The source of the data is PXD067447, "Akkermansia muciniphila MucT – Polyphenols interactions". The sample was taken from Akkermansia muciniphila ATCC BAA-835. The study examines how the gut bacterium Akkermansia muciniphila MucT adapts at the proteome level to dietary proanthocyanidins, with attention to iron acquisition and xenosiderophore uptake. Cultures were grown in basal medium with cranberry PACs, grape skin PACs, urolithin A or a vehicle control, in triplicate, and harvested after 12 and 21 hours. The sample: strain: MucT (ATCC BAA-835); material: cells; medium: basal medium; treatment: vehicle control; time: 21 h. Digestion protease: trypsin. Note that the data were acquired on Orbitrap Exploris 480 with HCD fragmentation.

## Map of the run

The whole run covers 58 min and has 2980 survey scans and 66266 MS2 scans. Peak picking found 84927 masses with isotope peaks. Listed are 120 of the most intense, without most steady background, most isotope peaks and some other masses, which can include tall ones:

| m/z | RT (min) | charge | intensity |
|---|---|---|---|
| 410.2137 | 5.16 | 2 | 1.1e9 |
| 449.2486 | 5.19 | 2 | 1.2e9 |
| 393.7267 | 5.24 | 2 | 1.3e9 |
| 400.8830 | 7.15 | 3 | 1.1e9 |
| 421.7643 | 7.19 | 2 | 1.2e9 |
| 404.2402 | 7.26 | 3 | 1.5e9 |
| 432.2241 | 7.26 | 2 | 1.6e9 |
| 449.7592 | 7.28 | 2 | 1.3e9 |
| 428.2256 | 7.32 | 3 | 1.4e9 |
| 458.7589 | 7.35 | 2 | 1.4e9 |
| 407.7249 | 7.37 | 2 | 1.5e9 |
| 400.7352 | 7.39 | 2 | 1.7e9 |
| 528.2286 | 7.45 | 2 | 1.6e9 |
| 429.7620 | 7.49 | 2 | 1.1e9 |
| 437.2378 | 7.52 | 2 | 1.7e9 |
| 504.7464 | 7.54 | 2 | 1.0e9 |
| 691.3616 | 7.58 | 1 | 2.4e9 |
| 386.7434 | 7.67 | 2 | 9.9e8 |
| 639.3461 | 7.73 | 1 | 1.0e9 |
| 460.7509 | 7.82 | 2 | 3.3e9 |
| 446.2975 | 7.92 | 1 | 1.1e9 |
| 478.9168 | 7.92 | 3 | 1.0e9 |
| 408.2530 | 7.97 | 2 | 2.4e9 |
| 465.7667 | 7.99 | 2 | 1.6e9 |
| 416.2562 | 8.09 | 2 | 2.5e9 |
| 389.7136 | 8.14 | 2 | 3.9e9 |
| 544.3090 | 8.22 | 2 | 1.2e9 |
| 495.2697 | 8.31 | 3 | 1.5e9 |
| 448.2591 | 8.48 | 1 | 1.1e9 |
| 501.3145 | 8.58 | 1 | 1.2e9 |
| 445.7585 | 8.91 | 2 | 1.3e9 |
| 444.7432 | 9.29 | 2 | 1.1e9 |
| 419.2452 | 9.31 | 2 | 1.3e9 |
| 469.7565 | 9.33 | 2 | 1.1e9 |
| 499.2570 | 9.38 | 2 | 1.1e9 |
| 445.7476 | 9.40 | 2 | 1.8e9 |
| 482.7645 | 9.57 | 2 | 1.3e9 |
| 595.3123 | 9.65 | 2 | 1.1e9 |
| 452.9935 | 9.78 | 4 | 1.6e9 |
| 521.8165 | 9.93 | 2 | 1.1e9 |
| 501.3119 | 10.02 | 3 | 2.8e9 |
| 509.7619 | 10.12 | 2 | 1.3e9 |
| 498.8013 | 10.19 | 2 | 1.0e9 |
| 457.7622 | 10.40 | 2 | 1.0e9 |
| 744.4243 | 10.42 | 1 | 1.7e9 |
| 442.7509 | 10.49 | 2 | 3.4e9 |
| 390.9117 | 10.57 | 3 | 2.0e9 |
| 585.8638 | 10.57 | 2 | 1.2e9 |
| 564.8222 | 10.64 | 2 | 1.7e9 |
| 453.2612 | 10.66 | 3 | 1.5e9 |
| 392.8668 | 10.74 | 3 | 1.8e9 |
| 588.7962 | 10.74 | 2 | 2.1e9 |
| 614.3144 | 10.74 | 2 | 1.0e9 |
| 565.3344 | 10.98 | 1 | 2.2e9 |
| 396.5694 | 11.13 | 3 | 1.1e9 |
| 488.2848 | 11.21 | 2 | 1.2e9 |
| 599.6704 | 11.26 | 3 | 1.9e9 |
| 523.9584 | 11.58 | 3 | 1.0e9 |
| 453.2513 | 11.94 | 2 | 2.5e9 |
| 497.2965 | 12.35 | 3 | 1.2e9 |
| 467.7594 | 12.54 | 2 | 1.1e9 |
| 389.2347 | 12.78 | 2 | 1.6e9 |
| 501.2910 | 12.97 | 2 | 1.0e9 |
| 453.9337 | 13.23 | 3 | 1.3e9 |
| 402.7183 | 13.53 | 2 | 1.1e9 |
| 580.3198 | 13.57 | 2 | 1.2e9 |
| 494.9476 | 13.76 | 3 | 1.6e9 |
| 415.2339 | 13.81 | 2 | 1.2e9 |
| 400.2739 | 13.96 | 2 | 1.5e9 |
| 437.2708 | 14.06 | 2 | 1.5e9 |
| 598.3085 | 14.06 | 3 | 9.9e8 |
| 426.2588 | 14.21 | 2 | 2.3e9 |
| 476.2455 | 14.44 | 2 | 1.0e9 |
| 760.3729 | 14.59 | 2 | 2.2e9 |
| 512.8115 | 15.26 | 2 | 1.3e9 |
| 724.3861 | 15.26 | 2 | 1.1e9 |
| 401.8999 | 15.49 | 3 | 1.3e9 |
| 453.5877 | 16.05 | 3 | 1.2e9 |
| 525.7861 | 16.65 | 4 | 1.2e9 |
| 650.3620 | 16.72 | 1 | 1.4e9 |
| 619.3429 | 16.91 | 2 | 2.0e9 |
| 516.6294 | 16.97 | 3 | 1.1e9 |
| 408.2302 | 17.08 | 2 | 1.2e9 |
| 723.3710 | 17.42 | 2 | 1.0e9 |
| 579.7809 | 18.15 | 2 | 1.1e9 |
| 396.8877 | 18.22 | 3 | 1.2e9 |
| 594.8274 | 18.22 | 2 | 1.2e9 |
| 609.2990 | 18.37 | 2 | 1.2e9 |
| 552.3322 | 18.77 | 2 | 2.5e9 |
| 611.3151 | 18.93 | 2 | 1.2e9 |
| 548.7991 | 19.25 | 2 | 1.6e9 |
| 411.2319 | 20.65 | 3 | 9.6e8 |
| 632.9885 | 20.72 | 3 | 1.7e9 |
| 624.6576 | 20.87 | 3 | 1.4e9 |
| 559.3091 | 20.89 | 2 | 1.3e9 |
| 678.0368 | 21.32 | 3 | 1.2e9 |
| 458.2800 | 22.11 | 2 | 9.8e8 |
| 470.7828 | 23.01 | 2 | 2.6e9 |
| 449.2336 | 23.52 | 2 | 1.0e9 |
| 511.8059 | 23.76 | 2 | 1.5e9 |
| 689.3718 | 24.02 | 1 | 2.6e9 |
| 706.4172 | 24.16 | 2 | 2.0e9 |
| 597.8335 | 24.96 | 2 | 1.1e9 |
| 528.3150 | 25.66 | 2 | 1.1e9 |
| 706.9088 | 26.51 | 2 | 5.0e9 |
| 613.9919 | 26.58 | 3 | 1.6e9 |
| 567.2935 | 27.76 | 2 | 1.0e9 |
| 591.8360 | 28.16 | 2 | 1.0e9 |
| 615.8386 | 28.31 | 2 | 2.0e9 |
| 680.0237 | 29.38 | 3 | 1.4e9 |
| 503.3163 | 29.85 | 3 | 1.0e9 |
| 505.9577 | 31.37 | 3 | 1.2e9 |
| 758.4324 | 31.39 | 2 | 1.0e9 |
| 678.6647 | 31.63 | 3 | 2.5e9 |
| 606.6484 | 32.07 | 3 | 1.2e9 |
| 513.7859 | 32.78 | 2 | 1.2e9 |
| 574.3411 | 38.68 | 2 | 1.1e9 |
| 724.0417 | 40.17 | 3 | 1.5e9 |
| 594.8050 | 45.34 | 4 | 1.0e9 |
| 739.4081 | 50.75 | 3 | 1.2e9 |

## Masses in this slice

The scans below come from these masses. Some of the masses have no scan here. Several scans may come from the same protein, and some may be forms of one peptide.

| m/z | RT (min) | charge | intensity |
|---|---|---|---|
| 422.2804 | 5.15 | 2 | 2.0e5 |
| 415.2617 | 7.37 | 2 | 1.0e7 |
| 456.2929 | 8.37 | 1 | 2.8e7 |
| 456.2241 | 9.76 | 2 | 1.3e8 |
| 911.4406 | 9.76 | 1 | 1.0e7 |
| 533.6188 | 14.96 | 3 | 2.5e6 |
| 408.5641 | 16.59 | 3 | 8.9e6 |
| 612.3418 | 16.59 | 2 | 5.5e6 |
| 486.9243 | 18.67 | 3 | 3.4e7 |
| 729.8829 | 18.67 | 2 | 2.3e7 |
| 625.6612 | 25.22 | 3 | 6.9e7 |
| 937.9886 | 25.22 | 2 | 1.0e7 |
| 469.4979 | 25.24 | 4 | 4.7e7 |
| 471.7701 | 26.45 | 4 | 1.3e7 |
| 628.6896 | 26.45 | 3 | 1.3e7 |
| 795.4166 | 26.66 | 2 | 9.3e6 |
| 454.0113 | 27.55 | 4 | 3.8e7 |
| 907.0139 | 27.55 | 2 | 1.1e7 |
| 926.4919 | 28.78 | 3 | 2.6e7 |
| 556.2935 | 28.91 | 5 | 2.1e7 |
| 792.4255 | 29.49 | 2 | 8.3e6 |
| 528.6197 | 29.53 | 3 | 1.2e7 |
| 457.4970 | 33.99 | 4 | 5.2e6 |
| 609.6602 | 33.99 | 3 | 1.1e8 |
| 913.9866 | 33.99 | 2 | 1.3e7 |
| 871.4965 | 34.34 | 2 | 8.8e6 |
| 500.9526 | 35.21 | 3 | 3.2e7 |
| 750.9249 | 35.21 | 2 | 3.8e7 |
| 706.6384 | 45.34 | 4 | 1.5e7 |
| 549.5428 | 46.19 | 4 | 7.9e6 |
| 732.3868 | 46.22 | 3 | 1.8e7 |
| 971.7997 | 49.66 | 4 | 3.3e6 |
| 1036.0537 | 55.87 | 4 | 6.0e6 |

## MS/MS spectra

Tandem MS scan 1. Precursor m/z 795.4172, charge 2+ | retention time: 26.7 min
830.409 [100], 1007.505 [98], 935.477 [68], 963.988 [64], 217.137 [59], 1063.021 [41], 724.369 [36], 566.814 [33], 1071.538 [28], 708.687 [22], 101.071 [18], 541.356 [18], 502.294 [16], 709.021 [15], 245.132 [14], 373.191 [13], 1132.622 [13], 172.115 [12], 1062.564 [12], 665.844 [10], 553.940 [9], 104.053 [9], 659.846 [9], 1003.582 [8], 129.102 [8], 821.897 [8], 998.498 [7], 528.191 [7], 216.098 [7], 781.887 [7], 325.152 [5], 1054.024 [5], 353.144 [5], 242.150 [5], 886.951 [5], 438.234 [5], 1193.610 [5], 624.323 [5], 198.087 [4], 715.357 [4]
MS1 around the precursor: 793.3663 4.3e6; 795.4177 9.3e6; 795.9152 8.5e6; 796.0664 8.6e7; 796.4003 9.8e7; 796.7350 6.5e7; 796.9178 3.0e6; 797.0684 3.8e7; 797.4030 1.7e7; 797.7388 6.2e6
Match: MKHMEAIVLSMTAK
Certainty: tentative, 60%
Could also be: none found
Protein: Signal recognition particle protein (ffh, B2UPS9), if the peptide is right
Annotated peaks: {"y12++": 665.844, "imm. M": 104.053, "y1-H2O": 129.102, "y11": 1193.610}

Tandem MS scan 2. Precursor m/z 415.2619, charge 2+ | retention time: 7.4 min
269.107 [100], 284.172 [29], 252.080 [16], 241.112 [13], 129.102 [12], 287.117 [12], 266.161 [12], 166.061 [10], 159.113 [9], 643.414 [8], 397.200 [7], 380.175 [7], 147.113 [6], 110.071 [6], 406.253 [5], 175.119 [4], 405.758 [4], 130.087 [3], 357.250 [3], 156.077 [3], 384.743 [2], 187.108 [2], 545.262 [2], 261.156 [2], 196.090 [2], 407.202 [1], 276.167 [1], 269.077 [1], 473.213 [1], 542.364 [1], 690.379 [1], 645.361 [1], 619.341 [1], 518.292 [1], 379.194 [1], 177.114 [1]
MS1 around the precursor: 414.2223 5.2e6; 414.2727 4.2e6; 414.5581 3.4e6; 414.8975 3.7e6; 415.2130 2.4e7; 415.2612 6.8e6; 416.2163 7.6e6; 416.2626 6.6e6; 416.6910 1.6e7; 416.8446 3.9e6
Match: SVTGKPIK
Certainty: good, 90%
Could also be: none found
Protein: Signal recognition particle protein (ffh, B2UPS9)
Annotated peaks: {"y1-H2O": 129.102, "a2": 159.113, "y6": 643.414, "y1": 147.113, "precursor-H2O++": 406.253, "y1-NH3": 130.087, "y3": 357.250, "b2": 187.108, "y5": 542.364}

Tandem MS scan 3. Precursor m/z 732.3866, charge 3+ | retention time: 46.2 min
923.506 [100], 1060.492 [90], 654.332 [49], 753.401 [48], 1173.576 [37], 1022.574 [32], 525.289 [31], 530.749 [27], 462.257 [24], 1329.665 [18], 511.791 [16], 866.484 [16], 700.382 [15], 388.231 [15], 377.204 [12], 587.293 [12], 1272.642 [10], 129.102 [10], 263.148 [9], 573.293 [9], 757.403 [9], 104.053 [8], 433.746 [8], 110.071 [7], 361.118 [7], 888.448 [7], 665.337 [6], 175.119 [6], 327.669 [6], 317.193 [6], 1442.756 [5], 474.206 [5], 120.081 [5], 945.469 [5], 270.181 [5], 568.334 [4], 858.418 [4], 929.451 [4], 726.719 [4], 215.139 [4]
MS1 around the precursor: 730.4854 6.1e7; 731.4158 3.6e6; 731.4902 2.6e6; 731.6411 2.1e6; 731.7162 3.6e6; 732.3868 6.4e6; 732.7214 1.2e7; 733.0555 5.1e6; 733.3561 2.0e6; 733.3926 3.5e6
Match: MADRILGMGDIVGLVEHAAAR
Certainty: firm, 99%
Could also be: none found
Protein: Signal recognition particle protein (ffh, B2UPS9)
Annotated peaks: {"y9": 923.506, "b10": 1060.492, "y6": 654.332, "y7": 753.401, "b11": 1173.576, "y10": 1022.574, "y5": 525.289, "b10++": 530.749, "y9++": 462.257, "b13": 1329.665, "y10++": 511.791, "y8": 866.484, "b6": 700.382, "y4": 388.231, "y7++": 377.204, "b5": 587.293, "b12": 1272.642, "y5++": 263.148, "b7": 757.403, "imm. M": 104.053, "y8++": 433.746, "imm. H": 110.071, "internal GMGD": 361.118, "b8": 888.448, "b13++": 665.337, "y1": 175.119, "y6++": 327.669, "y3": 317.193, "b14": 1442.756, "b9": 945.469, "internal IVG": 270.181, "y11++": 568.334}

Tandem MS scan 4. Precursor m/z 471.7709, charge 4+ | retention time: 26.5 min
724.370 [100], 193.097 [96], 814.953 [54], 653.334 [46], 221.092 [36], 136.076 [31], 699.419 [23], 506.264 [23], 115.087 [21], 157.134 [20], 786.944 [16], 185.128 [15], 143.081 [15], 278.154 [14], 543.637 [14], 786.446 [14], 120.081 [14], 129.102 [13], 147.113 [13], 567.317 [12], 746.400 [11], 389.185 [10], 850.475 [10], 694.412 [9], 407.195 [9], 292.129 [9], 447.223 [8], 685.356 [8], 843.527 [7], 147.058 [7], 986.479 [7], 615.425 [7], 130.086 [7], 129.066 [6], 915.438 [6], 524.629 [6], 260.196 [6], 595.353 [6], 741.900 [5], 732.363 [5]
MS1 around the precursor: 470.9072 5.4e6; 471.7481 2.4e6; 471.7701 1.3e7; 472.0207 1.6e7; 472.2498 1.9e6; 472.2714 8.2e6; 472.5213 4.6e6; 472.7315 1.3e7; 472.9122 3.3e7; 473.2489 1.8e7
Match: IAAGC[+71.0371]GRPLMEVNKLIK
Certainty: good, 90%
Could also be: none found
Protein: Signal recognition particle protein (ffh, B2UPS9)
Annotated peaks: {"y14++": 814.953, "y12++": 699.419, "a2": 157.134, "y13++ iso1": 786.944, "b2": 185.128, "y14+++": 543.637, "y13++": 786.446, "y1-H2O": 129.102, "y1": 147.113, "y15+++": 567.317, "y15++": 850.475, "y7": 843.527, "y5": 615.425, "y1-NH3": 130.086, "y13+++": 524.629, "y2": 260.196}

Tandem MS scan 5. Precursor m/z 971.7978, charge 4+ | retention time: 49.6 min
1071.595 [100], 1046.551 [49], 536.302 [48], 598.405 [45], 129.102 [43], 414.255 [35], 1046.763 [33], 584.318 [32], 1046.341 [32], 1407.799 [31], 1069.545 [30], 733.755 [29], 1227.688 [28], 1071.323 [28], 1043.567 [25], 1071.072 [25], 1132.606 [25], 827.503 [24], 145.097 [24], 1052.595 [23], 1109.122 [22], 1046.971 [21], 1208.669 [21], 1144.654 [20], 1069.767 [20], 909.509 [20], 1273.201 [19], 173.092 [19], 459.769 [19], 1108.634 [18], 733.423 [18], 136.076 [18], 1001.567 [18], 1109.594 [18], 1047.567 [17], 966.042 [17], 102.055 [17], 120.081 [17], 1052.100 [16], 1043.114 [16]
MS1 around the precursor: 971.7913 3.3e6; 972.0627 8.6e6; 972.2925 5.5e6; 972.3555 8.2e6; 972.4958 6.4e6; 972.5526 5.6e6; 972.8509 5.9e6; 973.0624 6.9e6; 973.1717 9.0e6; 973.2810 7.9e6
Match: RPLLVACDLVRPAAVDQLATLAEQIGVPVYKPAPGSR
Certainty: good, 90%
Could also be: none found
Protein: Signal recognition particle protein (ffh, B2UPS9)
Annotated peaks: {"y10": 1071.595, "y10++": 536.302, "y6": 584.318, "y12": 1227.688, "b20++ iso1": 1052.595, "b23++": 1208.669, "b17++": 909.509, "b21++": 1108.634, "imm. Y": 136.076, "b19++": 1001.567, "b18++": 966.042, "imm. E": 102.055, "b20++": 1052.100}

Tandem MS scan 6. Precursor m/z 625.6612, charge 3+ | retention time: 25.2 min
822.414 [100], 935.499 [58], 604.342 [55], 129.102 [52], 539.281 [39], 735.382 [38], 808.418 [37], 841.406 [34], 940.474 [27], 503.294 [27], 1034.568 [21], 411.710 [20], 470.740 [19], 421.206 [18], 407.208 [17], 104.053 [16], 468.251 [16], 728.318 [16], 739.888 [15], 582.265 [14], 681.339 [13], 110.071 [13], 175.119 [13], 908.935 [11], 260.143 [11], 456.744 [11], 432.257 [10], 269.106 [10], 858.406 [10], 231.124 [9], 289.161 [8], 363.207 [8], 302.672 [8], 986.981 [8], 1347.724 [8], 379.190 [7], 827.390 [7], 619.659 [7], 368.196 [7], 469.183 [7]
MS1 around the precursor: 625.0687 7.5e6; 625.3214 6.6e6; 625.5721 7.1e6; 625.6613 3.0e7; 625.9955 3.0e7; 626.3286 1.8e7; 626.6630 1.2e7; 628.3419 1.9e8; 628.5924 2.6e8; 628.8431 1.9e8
Match: MKHMEAIVLSMTAKER
Certainty: firm, 99%
Could also be: none found
Protein: Signal recognition particle protein (ffh, B2UPS9)
Annotated peaks: {"y7": 822.414, "y8": 935.499, "y5": 604.342, "y14+++": 539.281, "y6": 735.382, "y14++": 808.418, "b7": 841.406, "b8": 940.474, "y4": 503.294, "y9": 1034.568, "y7++": 411.710, "b8++": 470.740, "b7++": 421.206, "imm. M": 104.053, "y8++": 468.251, "b6": 728.318, "y13++": 739.888, "imm. H": 110.071, "y1": 175.119, "b2": 260.143, "y3": 432.257, "internal HM": 269.106, "y5++": 302.672, "y12": 1347.724, "b3-H2O": 379.190, "precursor-H2O+++": 619.659, "y6++": 368.196, "internal HMEA": 469.183}

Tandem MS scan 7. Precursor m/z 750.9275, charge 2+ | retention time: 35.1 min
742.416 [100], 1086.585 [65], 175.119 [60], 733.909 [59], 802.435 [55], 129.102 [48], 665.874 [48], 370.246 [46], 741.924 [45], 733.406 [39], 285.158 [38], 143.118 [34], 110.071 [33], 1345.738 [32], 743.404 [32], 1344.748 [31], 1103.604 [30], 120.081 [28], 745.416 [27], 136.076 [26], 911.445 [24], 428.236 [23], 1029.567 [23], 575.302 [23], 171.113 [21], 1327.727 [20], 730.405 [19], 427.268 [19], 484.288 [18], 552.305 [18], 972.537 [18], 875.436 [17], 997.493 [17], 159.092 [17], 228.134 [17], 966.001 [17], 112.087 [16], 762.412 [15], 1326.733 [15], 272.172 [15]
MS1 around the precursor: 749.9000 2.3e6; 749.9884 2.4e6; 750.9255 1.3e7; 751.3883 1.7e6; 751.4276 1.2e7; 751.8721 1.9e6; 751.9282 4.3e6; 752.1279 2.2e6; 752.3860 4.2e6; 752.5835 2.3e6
Match: GLGGLGGGLGGLFGGRR
Certainty: good, 90%
Could also be: none found
Protein: Signal recognition particle protein (ffh, B2UPS9)
Annotated peaks: {"precursor-NH3++": 742.416, "y12-NH3": 1086.585, "y1": 175.119, "y8-NH3": 802.435, "y15++": 665.874, "precursor-H2O++": 741.924, "b4": 285.158, "a2": 143.118, "y12": 1103.604, "imm. F": 120.081, "y7-NH3": 745.416, "y4-NH3": 428.236, "y11-NH3": 1029.567, "y5-NH3": 575.302, "b2": 171.113, "b16 iso1": 1327.727, "y12++": 552.305, "y10-NH3": 972.537, "b3": 228.134, "imm. R-NH3": 112.087, "b16": 1326.733}

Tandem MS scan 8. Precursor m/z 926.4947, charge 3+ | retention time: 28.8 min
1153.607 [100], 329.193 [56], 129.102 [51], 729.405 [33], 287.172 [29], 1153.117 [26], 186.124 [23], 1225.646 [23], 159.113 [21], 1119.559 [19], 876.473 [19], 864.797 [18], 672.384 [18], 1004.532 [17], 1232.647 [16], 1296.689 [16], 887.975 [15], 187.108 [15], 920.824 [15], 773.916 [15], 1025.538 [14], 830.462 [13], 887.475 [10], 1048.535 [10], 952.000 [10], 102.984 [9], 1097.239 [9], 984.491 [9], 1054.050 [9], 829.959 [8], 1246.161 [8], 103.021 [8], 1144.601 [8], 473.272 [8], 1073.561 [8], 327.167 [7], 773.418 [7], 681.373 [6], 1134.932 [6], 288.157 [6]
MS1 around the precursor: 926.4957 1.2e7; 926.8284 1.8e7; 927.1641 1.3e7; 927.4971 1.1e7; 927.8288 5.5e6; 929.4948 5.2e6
Match: SVTGKPIKFSGEGEKLDQFGPFVPGR
Certainty: good, 90%
Could also be: none found
Protein: Signal recognition particle protein (ffh, B2UPS9)
Annotated peaks: {"y3": 329.193, "y7": 729.405, "internal TGK": 287.172, "internal GK": 186.124, "a2": 159.113, "y10": 1119.559, "y8": 876.473, "y6": 672.384, "y9": 1004.532, "y11": 1232.647, "b17++ iso1": 887.975, "b2": 187.108, "precursor-NH3+++": 920.824, "b16++ iso1": 830.462, "b17++": 887.475, "b16++": 829.959, "y21-NH3++": 1144.601, "b5": 473.272, "b4-H2O": 327.167, "b15++": 773.418, "b3": 288.157}

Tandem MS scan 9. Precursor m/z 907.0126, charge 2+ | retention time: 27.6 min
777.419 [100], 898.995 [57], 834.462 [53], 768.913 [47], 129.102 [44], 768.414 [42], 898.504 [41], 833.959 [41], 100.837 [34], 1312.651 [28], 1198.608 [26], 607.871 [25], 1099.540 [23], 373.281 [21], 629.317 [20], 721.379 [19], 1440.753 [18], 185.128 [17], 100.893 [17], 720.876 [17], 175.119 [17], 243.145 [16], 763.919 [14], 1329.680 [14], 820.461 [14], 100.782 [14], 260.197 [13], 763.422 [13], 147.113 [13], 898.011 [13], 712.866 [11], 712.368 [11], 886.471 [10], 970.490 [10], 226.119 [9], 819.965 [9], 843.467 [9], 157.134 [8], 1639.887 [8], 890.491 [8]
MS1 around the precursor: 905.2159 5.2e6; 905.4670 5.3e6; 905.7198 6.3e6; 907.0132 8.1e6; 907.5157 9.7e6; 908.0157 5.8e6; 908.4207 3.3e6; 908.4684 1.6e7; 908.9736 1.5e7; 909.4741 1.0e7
Compared with scan 4, the neutral mass is about 71.04 Da lighter. Recurring here: scan 4's b2, y1 and y2.
Match: IAAGCGRPLMEVNKLIK
Certainty: firm, 99%
Could also be: none found
Protein: Signal recognition particle protein (ffh, B2UPS9)
Annotated peaks: {"b15++": 777.419, "b16++ iso1": 834.462, "b15-H2O++ iso1": 768.913, "y1-H2O": 129.102, "b15-H2O++": 768.414, "precursor-NH3++": 898.504, "b16++": 833.959, "b13": 1312.651, "b12": 1198.608, "b11": 1099.540, "y3": 373.281, "b7": 629.317, "b14++ iso1": 721.379, "b14": 1440.753, "b2": 185.128, "b14++": 720.876, "internal NK": 243.145, "y2": 260.197, "y1": 147.113, "precursor-H2O++": 898.011, "b14-NH3++ iso1": 712.866, "b14-NH3++": 712.368, "b10": 970.490, "a2": 157.134}

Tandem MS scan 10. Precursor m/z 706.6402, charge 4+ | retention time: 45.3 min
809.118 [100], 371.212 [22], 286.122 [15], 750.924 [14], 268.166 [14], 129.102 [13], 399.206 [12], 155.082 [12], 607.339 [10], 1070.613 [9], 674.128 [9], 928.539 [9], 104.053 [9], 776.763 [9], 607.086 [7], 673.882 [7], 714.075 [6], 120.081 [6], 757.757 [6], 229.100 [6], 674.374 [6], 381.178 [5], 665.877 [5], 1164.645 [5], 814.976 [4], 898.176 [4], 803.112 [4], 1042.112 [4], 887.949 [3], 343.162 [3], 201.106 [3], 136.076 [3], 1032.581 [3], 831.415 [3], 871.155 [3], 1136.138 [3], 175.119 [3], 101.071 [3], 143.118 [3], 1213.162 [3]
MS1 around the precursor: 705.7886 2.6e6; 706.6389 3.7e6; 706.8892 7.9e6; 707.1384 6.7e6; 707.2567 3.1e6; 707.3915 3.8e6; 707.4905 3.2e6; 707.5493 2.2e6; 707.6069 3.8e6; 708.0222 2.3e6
Match: MPGLPGMGGGLGGLKGLGGLGGGLGGLFGGRR
Certainty: good, 90%
Could also be: none found
Protein: Signal recognition particle protein (ffh, B2UPS9)
Annotated peaks: {"y28+++": 809.118, "y3-NH3": 371.212, "b3": 286.122, "y17++": 750.924, "internal PGL": 268.166, "b4": 399.206, "internal PG": 155.082, "y25++": 1070.613, "y31++++ iso1": 674.128, "y21++": 928.539, "imm. M": 104.053, "y27+++": 776.763, "y31++++": 673.882, "y25+++": 714.075, "imm. F": 120.081, "y26+++": 757.757, "b2": 229.100, "y31++++ iso2": 674.374, "y15++": 665.877, "y27++": 1164.645, "y18++": 814.976, "y31+++": 898.176, "y24++": 1042.112, "a2": 201.106, "y26++": 1136.138, "y1": 175.119, "y28++": 1213.162}

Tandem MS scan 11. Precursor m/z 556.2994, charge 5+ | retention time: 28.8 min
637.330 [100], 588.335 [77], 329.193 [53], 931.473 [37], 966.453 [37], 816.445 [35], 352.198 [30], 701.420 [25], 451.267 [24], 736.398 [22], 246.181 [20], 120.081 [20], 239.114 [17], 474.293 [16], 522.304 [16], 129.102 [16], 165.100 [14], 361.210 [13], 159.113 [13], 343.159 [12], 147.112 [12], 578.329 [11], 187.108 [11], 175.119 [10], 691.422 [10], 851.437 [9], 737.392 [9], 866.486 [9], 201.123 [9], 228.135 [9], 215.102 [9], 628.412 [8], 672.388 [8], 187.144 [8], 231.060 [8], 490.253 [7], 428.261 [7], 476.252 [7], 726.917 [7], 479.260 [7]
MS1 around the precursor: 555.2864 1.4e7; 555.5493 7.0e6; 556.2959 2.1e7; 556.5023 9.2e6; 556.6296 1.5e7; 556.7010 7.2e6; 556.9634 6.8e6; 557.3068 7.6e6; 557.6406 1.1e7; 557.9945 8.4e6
Same neutral mass as scan 8, at another charge and at about the same time. Shared peaks include scan 8's b2, y3 and y6.
Match: SVTGKPIKFSGEGEKLDQFGPFVPGR
Certainty: tentative, 60%
Could also be: none found
Protein: Signal recognition particle protein (ffh, B2UPS9), if the peptide is right
Annotated peaks: {"y3": 329.193, "imm. F": 120.081, "y3++": 165.100, "a2": 159.113, "b2": 187.108, "y1": 175.119, "b5-H2O++": 228.135, "y6": 672.388, "y4": 428.261}
Probably mixed in: THLVADVDDINIDVK/3 at m/z 556.30, with y1 147.112, b2 239.114, y2 246.181, b3 352.198, y3 361.210, b4 451.267, y4 474.293, b5 522.304, y5 588.335, b6 637.330, y6 701.420, b7 736.398, y7 816.445, y8 931.473, b9 966.453

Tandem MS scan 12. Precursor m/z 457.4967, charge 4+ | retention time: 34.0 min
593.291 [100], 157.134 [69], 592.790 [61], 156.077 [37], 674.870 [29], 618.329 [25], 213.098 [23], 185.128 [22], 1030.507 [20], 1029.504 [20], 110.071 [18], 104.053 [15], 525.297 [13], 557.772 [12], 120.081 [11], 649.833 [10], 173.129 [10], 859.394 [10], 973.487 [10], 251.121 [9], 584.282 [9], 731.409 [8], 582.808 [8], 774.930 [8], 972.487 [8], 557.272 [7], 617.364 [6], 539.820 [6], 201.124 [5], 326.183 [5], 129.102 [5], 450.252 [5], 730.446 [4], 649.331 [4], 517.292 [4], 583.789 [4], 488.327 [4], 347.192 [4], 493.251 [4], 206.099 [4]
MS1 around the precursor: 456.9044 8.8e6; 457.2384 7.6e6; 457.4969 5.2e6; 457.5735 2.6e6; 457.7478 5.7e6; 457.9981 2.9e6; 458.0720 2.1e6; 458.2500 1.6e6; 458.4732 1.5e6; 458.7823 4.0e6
Match: MFSLLADKLDNTFRR
Certainty: firm, 99%
Could also be: none found
Protein: Signal recognition particle protein (ffh, B2UPS9)
Annotated peaks: {"y11++": 674.870, "y10++": 618.329, "imm. M": 104.053, "y8++": 525.297, "imm. F": 120.081, "a2": 251.121, "y12++": 731.409, "y9++": 582.808, "y13++": 774.930, "y11+++": 450.252, "y5++": 347.192}

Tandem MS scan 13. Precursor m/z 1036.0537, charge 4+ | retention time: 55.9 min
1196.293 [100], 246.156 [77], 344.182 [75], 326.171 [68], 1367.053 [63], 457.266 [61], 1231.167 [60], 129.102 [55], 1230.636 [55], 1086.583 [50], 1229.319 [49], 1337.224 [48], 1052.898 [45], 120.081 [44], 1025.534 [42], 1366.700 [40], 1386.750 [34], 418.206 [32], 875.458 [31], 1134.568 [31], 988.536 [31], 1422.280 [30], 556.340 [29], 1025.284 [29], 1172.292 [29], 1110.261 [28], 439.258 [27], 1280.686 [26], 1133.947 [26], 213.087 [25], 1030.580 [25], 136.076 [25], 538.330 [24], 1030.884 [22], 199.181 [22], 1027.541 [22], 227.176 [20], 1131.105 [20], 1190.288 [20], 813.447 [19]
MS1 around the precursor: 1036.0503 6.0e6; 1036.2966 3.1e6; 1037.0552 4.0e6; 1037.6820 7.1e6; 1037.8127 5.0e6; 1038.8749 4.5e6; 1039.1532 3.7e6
Match: ETLLVADAATGQQAVNVAQTFDRAVNVTGIVLTKLDGDAR
Certainty: good, 90%
Could also be: none found
Protein: Signal recognition particle protein (ffh, B2UPS9)
Annotated peaks: {"y2": 246.156, "b3": 344.182, "b3-H2O": 326.171, "b4": 457.266, "y31+++": 1086.583, "y25++": 1337.224, "y30+++": 1052.898, "imm. F": 120.081, "y26++": 1386.750, "y4": 418.206, "y8": 875.458, "y9": 988.536, "y27++": 1422.280, "b5": 556.340, "y34+++": 1172.292, "y32+++": 1110.261, "b4-H2O": 439.258, "y33+++": 1133.947, "b2-H2O": 213.087, "b5-H2O": 538.330, "internal LL-CO": 199.181, "internal LL": 227.176, "y21++": 1131.105, "b8": 813.447}

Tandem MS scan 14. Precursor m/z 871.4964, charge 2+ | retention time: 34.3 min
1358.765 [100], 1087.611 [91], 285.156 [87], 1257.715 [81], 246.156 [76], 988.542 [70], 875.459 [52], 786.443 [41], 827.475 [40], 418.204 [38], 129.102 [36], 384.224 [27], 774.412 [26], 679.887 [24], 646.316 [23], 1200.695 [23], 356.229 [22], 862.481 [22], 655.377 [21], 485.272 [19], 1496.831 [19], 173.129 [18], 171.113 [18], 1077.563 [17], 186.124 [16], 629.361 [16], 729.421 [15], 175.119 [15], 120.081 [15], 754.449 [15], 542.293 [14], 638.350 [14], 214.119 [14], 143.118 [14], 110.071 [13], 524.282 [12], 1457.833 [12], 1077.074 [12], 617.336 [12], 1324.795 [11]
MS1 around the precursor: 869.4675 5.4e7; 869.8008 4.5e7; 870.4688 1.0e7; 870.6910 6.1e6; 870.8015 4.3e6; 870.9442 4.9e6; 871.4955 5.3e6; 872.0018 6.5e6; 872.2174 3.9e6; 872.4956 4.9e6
Compared with scan 13, the neutral mass is about 2399.21 Da lighter. The peaks in common include scan 13's y2, y4, y8 and y9.
Match: AVNVTGIVLTKLDGDAR
Certainty: firm, 99%
Could also be: none found
Protein: Signal recognition particle protein (ffh, B2UPS9)
Annotated peaks: {"y13": 1358.765, "y10": 1087.611, "b3": 285.156, "y12": 1257.715, "y2": 246.156, "y9": 988.542, "y8": 875.459, "y15++": 786.443, "y4": 418.204, "b4": 384.224, "y7": 774.412, "y13++": 679.887, "y6": 646.316, "y11": 1200.695, "a4": 356.229, "precursor-H2O++": 862.481, "b7": 655.377, "b5": 485.272, "b15": 1496.831, "b2": 171.113, "internal VN-CO": 186.124, "y12++": 629.361, "y14++": 729.421, "y1": 175.119, "b8": 754.449, "b6": 542.293, "b7-NH3": 638.350, "internal VN": 214.119, "a2": 143.118, "b6-H2O": 524.282, "y14": 1457.833, "b13": 1324.795}

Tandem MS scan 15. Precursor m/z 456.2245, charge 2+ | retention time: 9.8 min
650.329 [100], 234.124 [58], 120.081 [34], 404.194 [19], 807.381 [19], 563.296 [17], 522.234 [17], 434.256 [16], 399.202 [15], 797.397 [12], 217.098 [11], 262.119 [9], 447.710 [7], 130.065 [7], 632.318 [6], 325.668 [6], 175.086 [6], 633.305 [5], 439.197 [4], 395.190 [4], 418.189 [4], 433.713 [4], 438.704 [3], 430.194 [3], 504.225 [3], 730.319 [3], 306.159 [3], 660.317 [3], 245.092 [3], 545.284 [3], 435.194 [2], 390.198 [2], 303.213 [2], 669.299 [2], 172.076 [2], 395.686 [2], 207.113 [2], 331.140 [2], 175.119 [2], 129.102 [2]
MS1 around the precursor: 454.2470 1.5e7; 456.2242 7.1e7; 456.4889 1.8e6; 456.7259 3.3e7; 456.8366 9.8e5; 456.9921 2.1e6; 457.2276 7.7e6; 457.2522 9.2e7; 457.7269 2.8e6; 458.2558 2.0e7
Match: NFSEMRK
Certainty: firm, 99%
Could also be: none found
Protein: Signal recognition particle protein (ffh, B2UPS9)
Annotated peaks: {"y5": 650.329, "a2": 234.124, "imm. F": 120.081, "y4": 563.296, "y3": 434.256, "y6++": 399.202, "y6": 797.397, "b2": 262.119, "precursor-NH3++": 447.710, "y5-H2O": 632.318, "y5++": 325.668, "y5-NH3": 633.305, "internal SEMR": 504.225, "b2-NH3": 245.092, "y4-H2O": 545.284, "y6-H2O++": 390.198, "y2": 303.213, "b3-H2O": 331.140, "y1-H2O": 129.102}

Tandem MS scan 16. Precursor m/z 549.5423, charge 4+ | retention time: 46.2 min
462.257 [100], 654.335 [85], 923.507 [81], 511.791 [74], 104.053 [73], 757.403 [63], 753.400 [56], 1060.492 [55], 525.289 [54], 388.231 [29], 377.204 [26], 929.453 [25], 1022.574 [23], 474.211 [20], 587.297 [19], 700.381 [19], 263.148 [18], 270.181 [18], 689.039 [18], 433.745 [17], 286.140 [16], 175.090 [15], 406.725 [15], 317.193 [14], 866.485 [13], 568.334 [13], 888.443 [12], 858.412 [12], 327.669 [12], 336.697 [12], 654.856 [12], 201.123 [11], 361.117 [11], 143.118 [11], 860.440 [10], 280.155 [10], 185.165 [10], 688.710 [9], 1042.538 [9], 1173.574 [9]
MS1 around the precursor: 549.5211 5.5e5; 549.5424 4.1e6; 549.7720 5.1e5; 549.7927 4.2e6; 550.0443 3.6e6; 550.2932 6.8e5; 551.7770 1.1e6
The same neutral mass as scan 3, at another charge and at about the same time. Shared peaks include that scan's y7++, y8, y8++, y9, y9++, y10, y10++ and y11++.
Match: MADRILGMGDIVGLVEHAAAR
Certainty: firm, 99%
Could also be: none found
Protein: Signal recognition particle protein (ffh, B2UPS9)
Annotated peaks: {"y9++": 462.257, "y6": 654.335, "y9": 923.507, "y10++": 511.791, "imm. M": 104.053, "b7": 757.403, "y7": 753.400, "b10": 1060.492, "y5": 525.289, "y4": 388.231, "y7++": 377.204, "y10": 1022.574, "b4": 474.211, "b5": 587.297, "b6": 700.381, "y5++": 263.148, "internal IVG": 270.181, "y20+++ iso1": 689.039, "y8++": 433.745, "internal GDI": 286.140, "a2": 175.090, "y3": 317.193, "y8": 866.485, "y11++": 568.334, "b8": 888.443, "y6++": 327.669, "internal GMGD": 361.117, "y20+++": 688.710, "b11": 1173.574}

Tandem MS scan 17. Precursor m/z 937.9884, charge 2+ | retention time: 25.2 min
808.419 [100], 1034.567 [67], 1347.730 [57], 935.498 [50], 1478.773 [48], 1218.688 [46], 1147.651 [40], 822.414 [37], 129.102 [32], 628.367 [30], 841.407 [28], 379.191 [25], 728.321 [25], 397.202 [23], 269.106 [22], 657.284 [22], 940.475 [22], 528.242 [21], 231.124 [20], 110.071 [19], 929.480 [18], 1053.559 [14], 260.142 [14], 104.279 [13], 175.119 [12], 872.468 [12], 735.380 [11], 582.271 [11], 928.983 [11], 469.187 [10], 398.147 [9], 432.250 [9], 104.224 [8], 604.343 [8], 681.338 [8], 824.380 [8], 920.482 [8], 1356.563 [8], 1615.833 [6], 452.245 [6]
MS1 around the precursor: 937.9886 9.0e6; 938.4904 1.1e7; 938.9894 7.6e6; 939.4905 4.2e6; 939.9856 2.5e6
The same neutral mass as scan 6, at another charge and at about the same time. Shared peaks include that scan's y1, y5, y6, y7, y8, y9, y12 and y14++.
Match: MKHMEAIVLSMTAKER
Certainty: firm, 99%
Could also be: none found
Protein: Signal recognition particle protein (ffh, B2UPS9)
Annotated peaks: {"y14++": 808.419, "y9": 1034.567, "y12": 1347.730, "y8": 935.498, "y13": 1478.773, "y11": 1218.688, "y10": 1147.651, "y7": 822.414, "b7": 841.407, "b3-H2O": 379.191, "b6": 728.321, "b3": 397.202, "internal HM": 269.106, "b5": 657.284, "b8": 940.475, "b4": 528.242, "imm. H": 110.071, "precursor-NH3++": 929.480, "b9": 1053.559, "b2": 260.142, "y1": 175.119, "y15++": 872.468, "y6": 735.380, "precursor-H2O++": 928.983, "internal HMEA": 469.187, "internal HME": 398.147, "y5": 604.343, "b7-NH3": 824.380, "y14": 1615.833}

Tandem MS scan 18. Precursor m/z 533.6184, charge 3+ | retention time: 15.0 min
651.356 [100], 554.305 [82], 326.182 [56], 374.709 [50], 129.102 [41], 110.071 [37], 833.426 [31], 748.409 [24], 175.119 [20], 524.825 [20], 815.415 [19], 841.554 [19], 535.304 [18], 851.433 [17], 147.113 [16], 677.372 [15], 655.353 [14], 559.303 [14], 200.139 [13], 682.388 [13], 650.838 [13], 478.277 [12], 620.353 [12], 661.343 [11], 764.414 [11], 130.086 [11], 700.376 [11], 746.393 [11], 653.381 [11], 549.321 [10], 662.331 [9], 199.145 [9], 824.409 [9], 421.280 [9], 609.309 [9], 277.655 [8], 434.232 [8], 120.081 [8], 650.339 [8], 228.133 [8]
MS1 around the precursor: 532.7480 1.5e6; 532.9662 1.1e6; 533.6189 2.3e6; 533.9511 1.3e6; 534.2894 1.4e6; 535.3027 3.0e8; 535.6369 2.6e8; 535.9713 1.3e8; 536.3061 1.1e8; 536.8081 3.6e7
Match: NILHAAGSSPPPNPAR
Certainty: firm, 99%
Could also be: none found
Protein: O-antigen ligase-related domain-containing protein (Amuc_0088, B2ULE4)
Annotated peaks: {"y6": 651.356, "y5": 554.305, "y6++": 326.182, "y7++": 374.709, "imm. H": 110.071, "b9-H2O": 833.426, "y7": 748.409, "y1": 175.119, "b9": 851.433, "b7": 677.372, "a2": 200.139, "b4": 478.277, "b6": 620.353, "b8-H2O": 746.393, "y5++": 277.655, "b2": 228.133}

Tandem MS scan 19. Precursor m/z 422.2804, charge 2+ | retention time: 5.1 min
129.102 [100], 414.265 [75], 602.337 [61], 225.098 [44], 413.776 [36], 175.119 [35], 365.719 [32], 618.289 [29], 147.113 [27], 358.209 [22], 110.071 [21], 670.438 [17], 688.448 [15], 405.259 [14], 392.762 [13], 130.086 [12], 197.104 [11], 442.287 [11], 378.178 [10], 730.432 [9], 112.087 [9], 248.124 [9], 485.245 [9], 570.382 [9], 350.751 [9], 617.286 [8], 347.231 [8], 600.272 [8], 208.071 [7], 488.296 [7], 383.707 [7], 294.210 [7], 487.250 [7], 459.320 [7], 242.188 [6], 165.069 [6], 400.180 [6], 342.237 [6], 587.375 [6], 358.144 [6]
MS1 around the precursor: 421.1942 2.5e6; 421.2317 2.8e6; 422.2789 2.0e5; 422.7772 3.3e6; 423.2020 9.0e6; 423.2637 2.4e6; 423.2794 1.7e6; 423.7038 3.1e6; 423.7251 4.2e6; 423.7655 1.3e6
Match: KLATVRR
Certainty: good, 85%
Could also be: none found
Protein: Restriction endonuclease subunit M (CXU09_09735, A0AAP8NKA1)
Annotated peaks: {"b4": 414.265, "y1": 175.119, "imm. R-NH3": 112.087, "b2": 242.188}

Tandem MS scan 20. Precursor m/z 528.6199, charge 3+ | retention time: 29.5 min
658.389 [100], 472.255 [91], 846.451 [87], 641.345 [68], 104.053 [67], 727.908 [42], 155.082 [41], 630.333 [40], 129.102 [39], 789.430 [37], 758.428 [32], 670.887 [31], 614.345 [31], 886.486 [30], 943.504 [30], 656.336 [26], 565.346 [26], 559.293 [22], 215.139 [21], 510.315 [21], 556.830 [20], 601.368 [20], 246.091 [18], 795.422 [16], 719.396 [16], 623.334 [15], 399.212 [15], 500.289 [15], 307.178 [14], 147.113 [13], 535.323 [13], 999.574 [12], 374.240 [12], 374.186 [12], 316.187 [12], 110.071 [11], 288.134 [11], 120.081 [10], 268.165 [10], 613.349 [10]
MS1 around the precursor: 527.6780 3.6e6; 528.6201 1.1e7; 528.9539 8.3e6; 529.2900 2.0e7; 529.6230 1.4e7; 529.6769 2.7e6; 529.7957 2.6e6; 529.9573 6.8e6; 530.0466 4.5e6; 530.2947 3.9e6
Match: GGKMPGLPGMGGGLGGLK
Certainty: good, 90%
Could also be: none found
Protein: Signal recognition particle protein (ffh, B2UPS9)
Annotated peaks: {"y8": 658.389, "y11++": 472.255, "y10": 846.451, "b7": 641.345, "imm. M": 104.053, "internal PG": 155.082, "y1-H2O": 129.102, "y9": 789.430, "y11": 943.504, "y7": 601.368, "internal GMG": 246.091, "b9": 795.422, "b7-H2O": 623.334, "y1": 147.113, "y4": 374.240, "b4": 374.186, "internal PGL": 268.165, "a7": 613.349}

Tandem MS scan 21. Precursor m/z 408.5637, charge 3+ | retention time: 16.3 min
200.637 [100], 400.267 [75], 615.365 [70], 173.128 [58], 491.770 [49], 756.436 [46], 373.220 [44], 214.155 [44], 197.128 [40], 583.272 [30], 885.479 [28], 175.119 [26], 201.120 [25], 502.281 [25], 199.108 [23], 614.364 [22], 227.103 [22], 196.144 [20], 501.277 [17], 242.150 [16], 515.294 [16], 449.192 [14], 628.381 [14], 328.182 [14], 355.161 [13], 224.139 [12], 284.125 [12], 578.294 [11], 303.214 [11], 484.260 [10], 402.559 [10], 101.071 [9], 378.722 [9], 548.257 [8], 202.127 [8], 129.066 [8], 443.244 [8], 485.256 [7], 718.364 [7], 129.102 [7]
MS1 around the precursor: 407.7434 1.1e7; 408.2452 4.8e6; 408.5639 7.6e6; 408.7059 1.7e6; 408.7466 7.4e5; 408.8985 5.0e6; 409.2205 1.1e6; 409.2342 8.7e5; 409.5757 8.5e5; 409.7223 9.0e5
Match: QLPEGALDPKR
Certainty: firm, 99%
Could also be: none found
Protein: Signal recognition particle protein (ffh, B2UPS9)
Annotated peaks: {"y3++": 200.637, "y3": 400.267, "y9++": 491.770, "y7": 756.436, "a2": 214.155, "internal PEGALD": 583.272, "y8": 885.479, "y1": 175.119, "internal PE-CO": 199.108, "internal PE": 227.103, "b2": 242.150, "y4": 515.294, "y5": 628.381, "y9+++": 328.182, "internal PEGA": 355.161, "b2-H2O": 224.139, "internal PEG": 284.125, "b6-H2O": 578.294, "y2": 303.214, "precursor-H2O+++": 402.559, "a1": 101.071, "y7++": 378.722, "internal GA": 129.066, "y8++": 443.244}

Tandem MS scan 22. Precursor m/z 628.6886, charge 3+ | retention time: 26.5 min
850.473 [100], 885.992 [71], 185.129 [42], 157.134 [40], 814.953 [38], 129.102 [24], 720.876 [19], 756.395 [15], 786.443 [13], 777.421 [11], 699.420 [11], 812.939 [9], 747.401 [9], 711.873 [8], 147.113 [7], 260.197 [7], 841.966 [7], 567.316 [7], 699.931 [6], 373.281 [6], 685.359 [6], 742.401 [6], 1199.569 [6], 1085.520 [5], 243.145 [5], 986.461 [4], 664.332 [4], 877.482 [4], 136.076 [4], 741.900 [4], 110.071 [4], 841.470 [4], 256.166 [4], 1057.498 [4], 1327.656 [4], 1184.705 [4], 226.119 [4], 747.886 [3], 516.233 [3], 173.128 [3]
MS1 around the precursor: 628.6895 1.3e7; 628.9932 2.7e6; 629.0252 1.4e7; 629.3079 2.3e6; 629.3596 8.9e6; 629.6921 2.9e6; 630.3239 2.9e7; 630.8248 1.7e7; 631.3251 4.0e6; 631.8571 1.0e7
Same neutral mass as scan 4, in a different charge state and at about the same time. The peaks in common include scan 4's b2, y1, y2, y12++, y13++, y14++, y15++ and y15+++.
Match: IAAGC[+71.0371]GRPLMEVNKLIK
Certainty: good, 90%
Could also be: none found
Protein: Signal recognition particle protein (ffh, B2UPS9)
Annotated peaks: {"y15++": 850.473, "y16++": 885.992, "b2": 185.129, "a2": 157.134, "y14++": 814.953, "y1-H2O": 129.102, "b14++": 756.395, "y13++": 786.443, "y12++": 699.420, "b15++": 812.939, "y1": 147.113, "y2": 260.197, "y15-NH3++": 841.966, "y15+++": 567.316, "y3": 373.281, "internal NK": 243.145, "y16-NH3++": 877.482, "y15-H2O++": 841.470, "b3": 256.166, "y10": 1184.705, "b14-NH3++": 747.886}

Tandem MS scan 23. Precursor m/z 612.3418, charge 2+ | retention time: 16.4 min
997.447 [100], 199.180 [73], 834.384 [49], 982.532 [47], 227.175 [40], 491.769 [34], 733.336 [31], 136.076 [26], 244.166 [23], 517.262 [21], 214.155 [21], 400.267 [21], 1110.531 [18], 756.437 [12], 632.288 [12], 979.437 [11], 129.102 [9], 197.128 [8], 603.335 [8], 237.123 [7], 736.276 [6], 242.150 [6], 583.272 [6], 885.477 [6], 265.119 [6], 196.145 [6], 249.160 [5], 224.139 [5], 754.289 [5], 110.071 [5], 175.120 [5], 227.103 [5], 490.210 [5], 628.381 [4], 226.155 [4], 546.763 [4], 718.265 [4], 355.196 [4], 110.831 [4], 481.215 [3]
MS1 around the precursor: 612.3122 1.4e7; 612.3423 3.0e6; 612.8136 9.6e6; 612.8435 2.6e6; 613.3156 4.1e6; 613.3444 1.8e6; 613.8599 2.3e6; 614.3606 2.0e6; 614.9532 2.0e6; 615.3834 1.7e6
The same neutral mass as scan 21, in a different charge state and at about the same time. The peaks in common include that scan's b2, y1, y3, y5, y7, y8 and y9++.
Match: QLPEGALDPKR
Certainty: firm, 99%
Could also be: none found
Protein: Signal recognition particle protein (ffh, B2UPS9)
Annotated peaks: {"y9": 982.532, "y9++": 491.769, "a2": 214.155, "y3": 400.267, "y7": 756.437, "precursor-H2O++": 603.335, "b2": 242.150, "internal PEGALD": 583.272, "y8": 885.477, "b2-H2O": 224.139, "y1": 175.120, "y5": 628.381}
Probably mixed in: ILYTTDGSEPK/2 at m/z 612.31, with b2 227.175, y2 244.166, y5 517.262, y6 632.288, y7 733.336, y8 834.384, y9 997.447, y10 1110.531

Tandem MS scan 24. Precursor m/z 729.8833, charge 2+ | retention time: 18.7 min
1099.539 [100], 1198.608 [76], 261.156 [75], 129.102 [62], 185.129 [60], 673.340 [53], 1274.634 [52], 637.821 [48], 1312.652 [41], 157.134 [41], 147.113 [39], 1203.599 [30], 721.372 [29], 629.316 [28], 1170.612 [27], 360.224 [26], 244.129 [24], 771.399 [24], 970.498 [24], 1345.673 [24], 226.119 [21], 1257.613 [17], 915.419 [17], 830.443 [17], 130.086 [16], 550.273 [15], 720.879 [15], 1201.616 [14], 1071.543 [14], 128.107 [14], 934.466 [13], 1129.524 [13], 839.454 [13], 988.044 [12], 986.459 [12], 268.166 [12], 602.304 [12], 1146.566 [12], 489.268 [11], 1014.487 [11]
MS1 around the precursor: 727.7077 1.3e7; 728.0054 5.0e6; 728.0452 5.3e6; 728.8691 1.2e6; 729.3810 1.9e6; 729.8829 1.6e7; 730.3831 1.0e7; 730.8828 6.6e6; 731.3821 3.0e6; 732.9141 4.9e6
Relative to scan 9, this peptide measures about 354.26 Da lighter. Recurring here: scan 9's b2, b7, b10, b11, b12, b13 and y1.
Match: IAAGCGRPLMEVNK
Certainty: firm, 99%
Could also be: none found
Protein: Signal recognition particle protein (ffh, B2UPS9)
Annotated peaks: {"b11": 1099.539, "b12": 1198.608, "y2": 261.156, "y1-H2O": 129.102, "b2": 185.129, "y13++": 673.340, "y12": 1274.634, "y12++": 637.821, "b13": 1312.652, "a2": 157.134, "y1": 147.113, "y11": 1203.599, "precursor-NH3++": 721.372, "b7": 629.316, "a12": 1170.612, "y3": 360.224, "y2-NH3": 244.129, "b10": 970.498, "y13": 1345.673, "y12-NH3": 1257.613, "y7": 830.443, "y1-NH3": 130.086, "b11++": 550.273, "precursor-H2O++": 720.879, "a11": 1071.543, "b9": 839.454, "y11++": 602.304, "y10": 1146.566, "y4": 489.268}

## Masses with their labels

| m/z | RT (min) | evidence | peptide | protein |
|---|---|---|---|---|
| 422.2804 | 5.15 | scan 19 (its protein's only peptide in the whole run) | KLATVRR | Restriction endonuclease subunit M (A0AAP8NKA1) (rests on one peptide) |
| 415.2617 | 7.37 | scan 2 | SVTGKPIK | ffh |
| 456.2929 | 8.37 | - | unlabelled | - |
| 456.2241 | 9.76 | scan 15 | NFSEMRK | ffh |
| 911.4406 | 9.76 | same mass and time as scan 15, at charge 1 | NFSEMRK | ffh |
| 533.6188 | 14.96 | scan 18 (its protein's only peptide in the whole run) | NILHAAGSSPPPNPAR | O-antigen ligase-related domain-containing protein (B2ULE4) (rests on one peptide) |
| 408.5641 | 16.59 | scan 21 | QLPEGALDPKR | ffh |
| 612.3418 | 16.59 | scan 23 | QLPEGALDPKR | ffh |
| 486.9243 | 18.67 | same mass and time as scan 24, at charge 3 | IAAGCGRPLMEVNK | ffh |
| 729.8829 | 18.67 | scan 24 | IAAGCGRPLMEVNK | ffh |
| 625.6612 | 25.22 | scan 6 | MKHMEAIVLSMTAKER | ffh |
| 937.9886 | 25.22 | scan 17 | MKHMEAIVLSMTAKER | ffh |
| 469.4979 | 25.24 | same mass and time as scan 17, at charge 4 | MKHMEAIVLSMTAKER | ffh |
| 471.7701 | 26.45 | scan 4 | IAAGC[+71.0371]GRPLMEVNKLIK | ffh |
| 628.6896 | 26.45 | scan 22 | IAAGC[+71.0371]GRPLMEVNKLIK | ffh |
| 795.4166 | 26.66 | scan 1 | MKHMEAIVLSMTAK (uncertain) | ffh, if the peptide is right |
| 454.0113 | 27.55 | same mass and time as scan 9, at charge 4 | IAAGCGRPLMEVNKLIK | ffh |
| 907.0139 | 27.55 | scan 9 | IAAGCGRPLMEVNKLIK | ffh |
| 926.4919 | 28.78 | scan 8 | SVTGKPIKFSGEGEKLDQFGPFVPGR | ffh |
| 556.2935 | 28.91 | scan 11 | SVTGKPIKFSGEGEKLDQFGPFVPGR (uncertain) | ffh, if the peptide is right |
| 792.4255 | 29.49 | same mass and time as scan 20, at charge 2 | GGKMPGLPGMGGGLGGLK | ffh |
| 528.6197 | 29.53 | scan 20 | GGKMPGLPGMGGGLGGLK | ffh |
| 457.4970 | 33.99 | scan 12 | MFSLLADKLDNTFRR | ffh |
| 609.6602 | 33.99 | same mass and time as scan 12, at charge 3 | MFSLLADKLDNTFRR | ffh |
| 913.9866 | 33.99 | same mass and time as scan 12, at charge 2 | MFSLLADKLDNTFRR | ffh |
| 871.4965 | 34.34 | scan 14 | AVNVTGIVLTKLDGDAR | ffh |
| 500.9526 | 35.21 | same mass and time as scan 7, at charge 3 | GLGGLGGGLGGLFGGRR | ffh |
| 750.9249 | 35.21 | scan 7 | GLGGLGGGLGGLFGGRR | ffh |
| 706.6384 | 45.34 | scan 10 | MPGLPGMGGGLGGLKGLGGLGGGLGGLFGGRR | ffh |
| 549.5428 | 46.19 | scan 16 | MADRILGMGDIVGLVEHAAAR | ffh |
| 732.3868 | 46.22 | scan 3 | MADRILGMGDIVGLVEHAAAR | ffh |
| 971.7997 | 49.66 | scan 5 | RPLLVACDLVRPAAVDQLATLAEQIGVPVYKPAPGSR | ffh |
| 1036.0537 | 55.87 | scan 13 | ETLLVADAATGQQAVNVAQTFDRAVNVTGIVLTKLDGDAR | ffh |

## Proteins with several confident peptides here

- Scans 2, 3, 4, 5, 6, 7, 8, 9, 10, 12, 13, 14, 15, 16, 17, 20, 21, 22, 23 and 24: 15 peptides of Signal recognition particle protein (ffh, B2UPS9). These scans cover residues 1-15, 128-164, 214-253, 262-308, 360-386, 400-423 and 445-479 of its 479 residues. Scans 1 and 11 may belong here too.